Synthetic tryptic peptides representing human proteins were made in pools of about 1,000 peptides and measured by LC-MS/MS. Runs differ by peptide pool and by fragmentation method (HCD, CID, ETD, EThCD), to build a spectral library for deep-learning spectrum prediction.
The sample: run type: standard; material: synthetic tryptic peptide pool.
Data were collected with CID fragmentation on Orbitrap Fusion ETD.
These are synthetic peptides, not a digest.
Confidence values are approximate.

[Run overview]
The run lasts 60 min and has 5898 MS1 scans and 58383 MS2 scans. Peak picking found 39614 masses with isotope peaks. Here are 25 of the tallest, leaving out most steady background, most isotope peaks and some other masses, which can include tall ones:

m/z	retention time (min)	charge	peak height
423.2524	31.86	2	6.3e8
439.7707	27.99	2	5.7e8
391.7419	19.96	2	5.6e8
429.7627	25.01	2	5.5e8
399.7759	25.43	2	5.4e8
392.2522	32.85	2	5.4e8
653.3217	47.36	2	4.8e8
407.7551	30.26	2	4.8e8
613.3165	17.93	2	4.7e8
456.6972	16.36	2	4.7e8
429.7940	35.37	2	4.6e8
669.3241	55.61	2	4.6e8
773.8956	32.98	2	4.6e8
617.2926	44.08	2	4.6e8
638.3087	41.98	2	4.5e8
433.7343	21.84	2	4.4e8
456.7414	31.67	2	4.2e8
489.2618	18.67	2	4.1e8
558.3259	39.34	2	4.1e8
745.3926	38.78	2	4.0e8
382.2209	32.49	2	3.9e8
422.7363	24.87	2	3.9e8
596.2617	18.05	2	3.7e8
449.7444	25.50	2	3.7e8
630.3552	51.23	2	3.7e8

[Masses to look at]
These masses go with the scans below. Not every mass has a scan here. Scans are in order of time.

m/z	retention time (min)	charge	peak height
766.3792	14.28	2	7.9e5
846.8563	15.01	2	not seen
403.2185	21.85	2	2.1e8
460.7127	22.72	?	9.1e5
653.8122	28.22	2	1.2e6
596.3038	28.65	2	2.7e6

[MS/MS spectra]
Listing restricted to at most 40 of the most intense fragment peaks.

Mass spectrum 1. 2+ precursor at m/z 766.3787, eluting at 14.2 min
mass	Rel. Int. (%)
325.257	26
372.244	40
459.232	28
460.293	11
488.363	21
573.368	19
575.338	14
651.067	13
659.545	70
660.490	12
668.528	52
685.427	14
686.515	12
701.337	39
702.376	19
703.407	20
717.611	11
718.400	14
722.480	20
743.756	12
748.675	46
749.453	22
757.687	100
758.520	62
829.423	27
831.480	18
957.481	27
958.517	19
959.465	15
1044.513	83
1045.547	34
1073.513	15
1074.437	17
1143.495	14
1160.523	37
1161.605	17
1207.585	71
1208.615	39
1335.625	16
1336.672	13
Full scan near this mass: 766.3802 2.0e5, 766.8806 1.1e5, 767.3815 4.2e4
Plausible peptides:
* PVQYSQQQNSPQK (very high, 99%)
Peaks accounted for: 829.42: y7+; 957.48: y8+; 959.47: b8+; 1044.51: y9+; 1073.51: b9+; 1143.50: b10-NH3+; 1160.52: b10+; 1207.59: y10+; 1335.63: y11+

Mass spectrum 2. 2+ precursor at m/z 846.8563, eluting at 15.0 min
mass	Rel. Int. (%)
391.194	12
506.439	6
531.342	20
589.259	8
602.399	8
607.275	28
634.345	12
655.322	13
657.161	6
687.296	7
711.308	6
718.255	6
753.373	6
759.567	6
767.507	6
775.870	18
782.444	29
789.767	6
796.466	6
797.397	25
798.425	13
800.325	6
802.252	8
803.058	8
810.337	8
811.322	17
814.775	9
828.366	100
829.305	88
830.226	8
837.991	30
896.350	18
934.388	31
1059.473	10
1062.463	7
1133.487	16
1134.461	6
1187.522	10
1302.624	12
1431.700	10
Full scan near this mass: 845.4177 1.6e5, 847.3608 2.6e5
Plausible peptides:
* AAC(+57.02)QEAQHYQDESR (high, 90%)
Peaks accounted for: 391.19: y3+; 687.30: y11-NH3++; 811.32: y13++; 896.35: b8+; 934.39: y7+; 1062.46: y8+; 1133.49: y9+

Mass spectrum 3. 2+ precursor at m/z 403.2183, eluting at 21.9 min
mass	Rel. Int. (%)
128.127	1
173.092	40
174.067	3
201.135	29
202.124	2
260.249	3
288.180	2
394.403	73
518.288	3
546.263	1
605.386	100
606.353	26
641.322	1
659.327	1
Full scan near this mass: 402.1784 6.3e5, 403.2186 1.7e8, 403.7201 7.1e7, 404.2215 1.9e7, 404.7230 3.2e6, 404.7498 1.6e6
Plausible peptides:
* TANENKK picked at isotope +1 (low, 40%)
* SLSEEIK (very low, 20%)
Peaks accounted for, taking the likeliest candidate: 173.09: b2+; 518.29: y4+

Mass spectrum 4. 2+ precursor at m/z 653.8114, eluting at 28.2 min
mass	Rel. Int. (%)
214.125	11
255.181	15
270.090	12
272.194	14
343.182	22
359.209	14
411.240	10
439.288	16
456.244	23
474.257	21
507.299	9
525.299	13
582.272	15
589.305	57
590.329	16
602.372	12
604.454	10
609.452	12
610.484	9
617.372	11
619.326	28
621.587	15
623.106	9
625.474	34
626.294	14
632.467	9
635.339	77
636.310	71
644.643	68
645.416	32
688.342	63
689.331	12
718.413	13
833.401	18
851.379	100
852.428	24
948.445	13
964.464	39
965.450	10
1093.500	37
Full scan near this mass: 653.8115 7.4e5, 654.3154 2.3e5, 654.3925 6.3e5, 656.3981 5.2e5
Plausible peptides:
* VNELYVDDPDK (very high, 99%)
Peaks accounted for: 456.24: b4+; 833.40: b7+; 851.38: y7+; 948.45: b8+; 964.46: y8+; 1093.50: y9+

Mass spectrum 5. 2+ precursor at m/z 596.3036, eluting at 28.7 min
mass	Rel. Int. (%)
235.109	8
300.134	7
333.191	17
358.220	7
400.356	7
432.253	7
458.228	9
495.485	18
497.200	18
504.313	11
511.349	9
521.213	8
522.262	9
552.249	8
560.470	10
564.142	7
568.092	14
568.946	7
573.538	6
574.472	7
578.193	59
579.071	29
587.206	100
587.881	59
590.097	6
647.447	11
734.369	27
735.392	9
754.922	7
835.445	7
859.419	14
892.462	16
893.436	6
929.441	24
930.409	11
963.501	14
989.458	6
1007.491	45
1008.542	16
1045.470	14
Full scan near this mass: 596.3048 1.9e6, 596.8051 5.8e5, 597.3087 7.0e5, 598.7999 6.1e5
Plausible peptides:
* ALDGTSSQVWK (very high, 99%)
Peaks accounted for: 333.19: y2+; 432.25: y3+; 458.23: b5+; 734.37: y6+; 835.45: y7+; 859.42: b9+; 892.46: y8+; 989.46: y9-H2O+; 1007.49: y9+

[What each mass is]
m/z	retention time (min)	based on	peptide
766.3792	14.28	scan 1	PVQYSQQQNSPQK
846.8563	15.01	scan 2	AAC(+57.02)QEAQHYQDESR
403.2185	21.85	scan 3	TANENKK picked at isotope +1 (only a guess)
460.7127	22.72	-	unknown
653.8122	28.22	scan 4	VNELYVDDPDK
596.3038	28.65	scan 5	ALDGTSSQVWK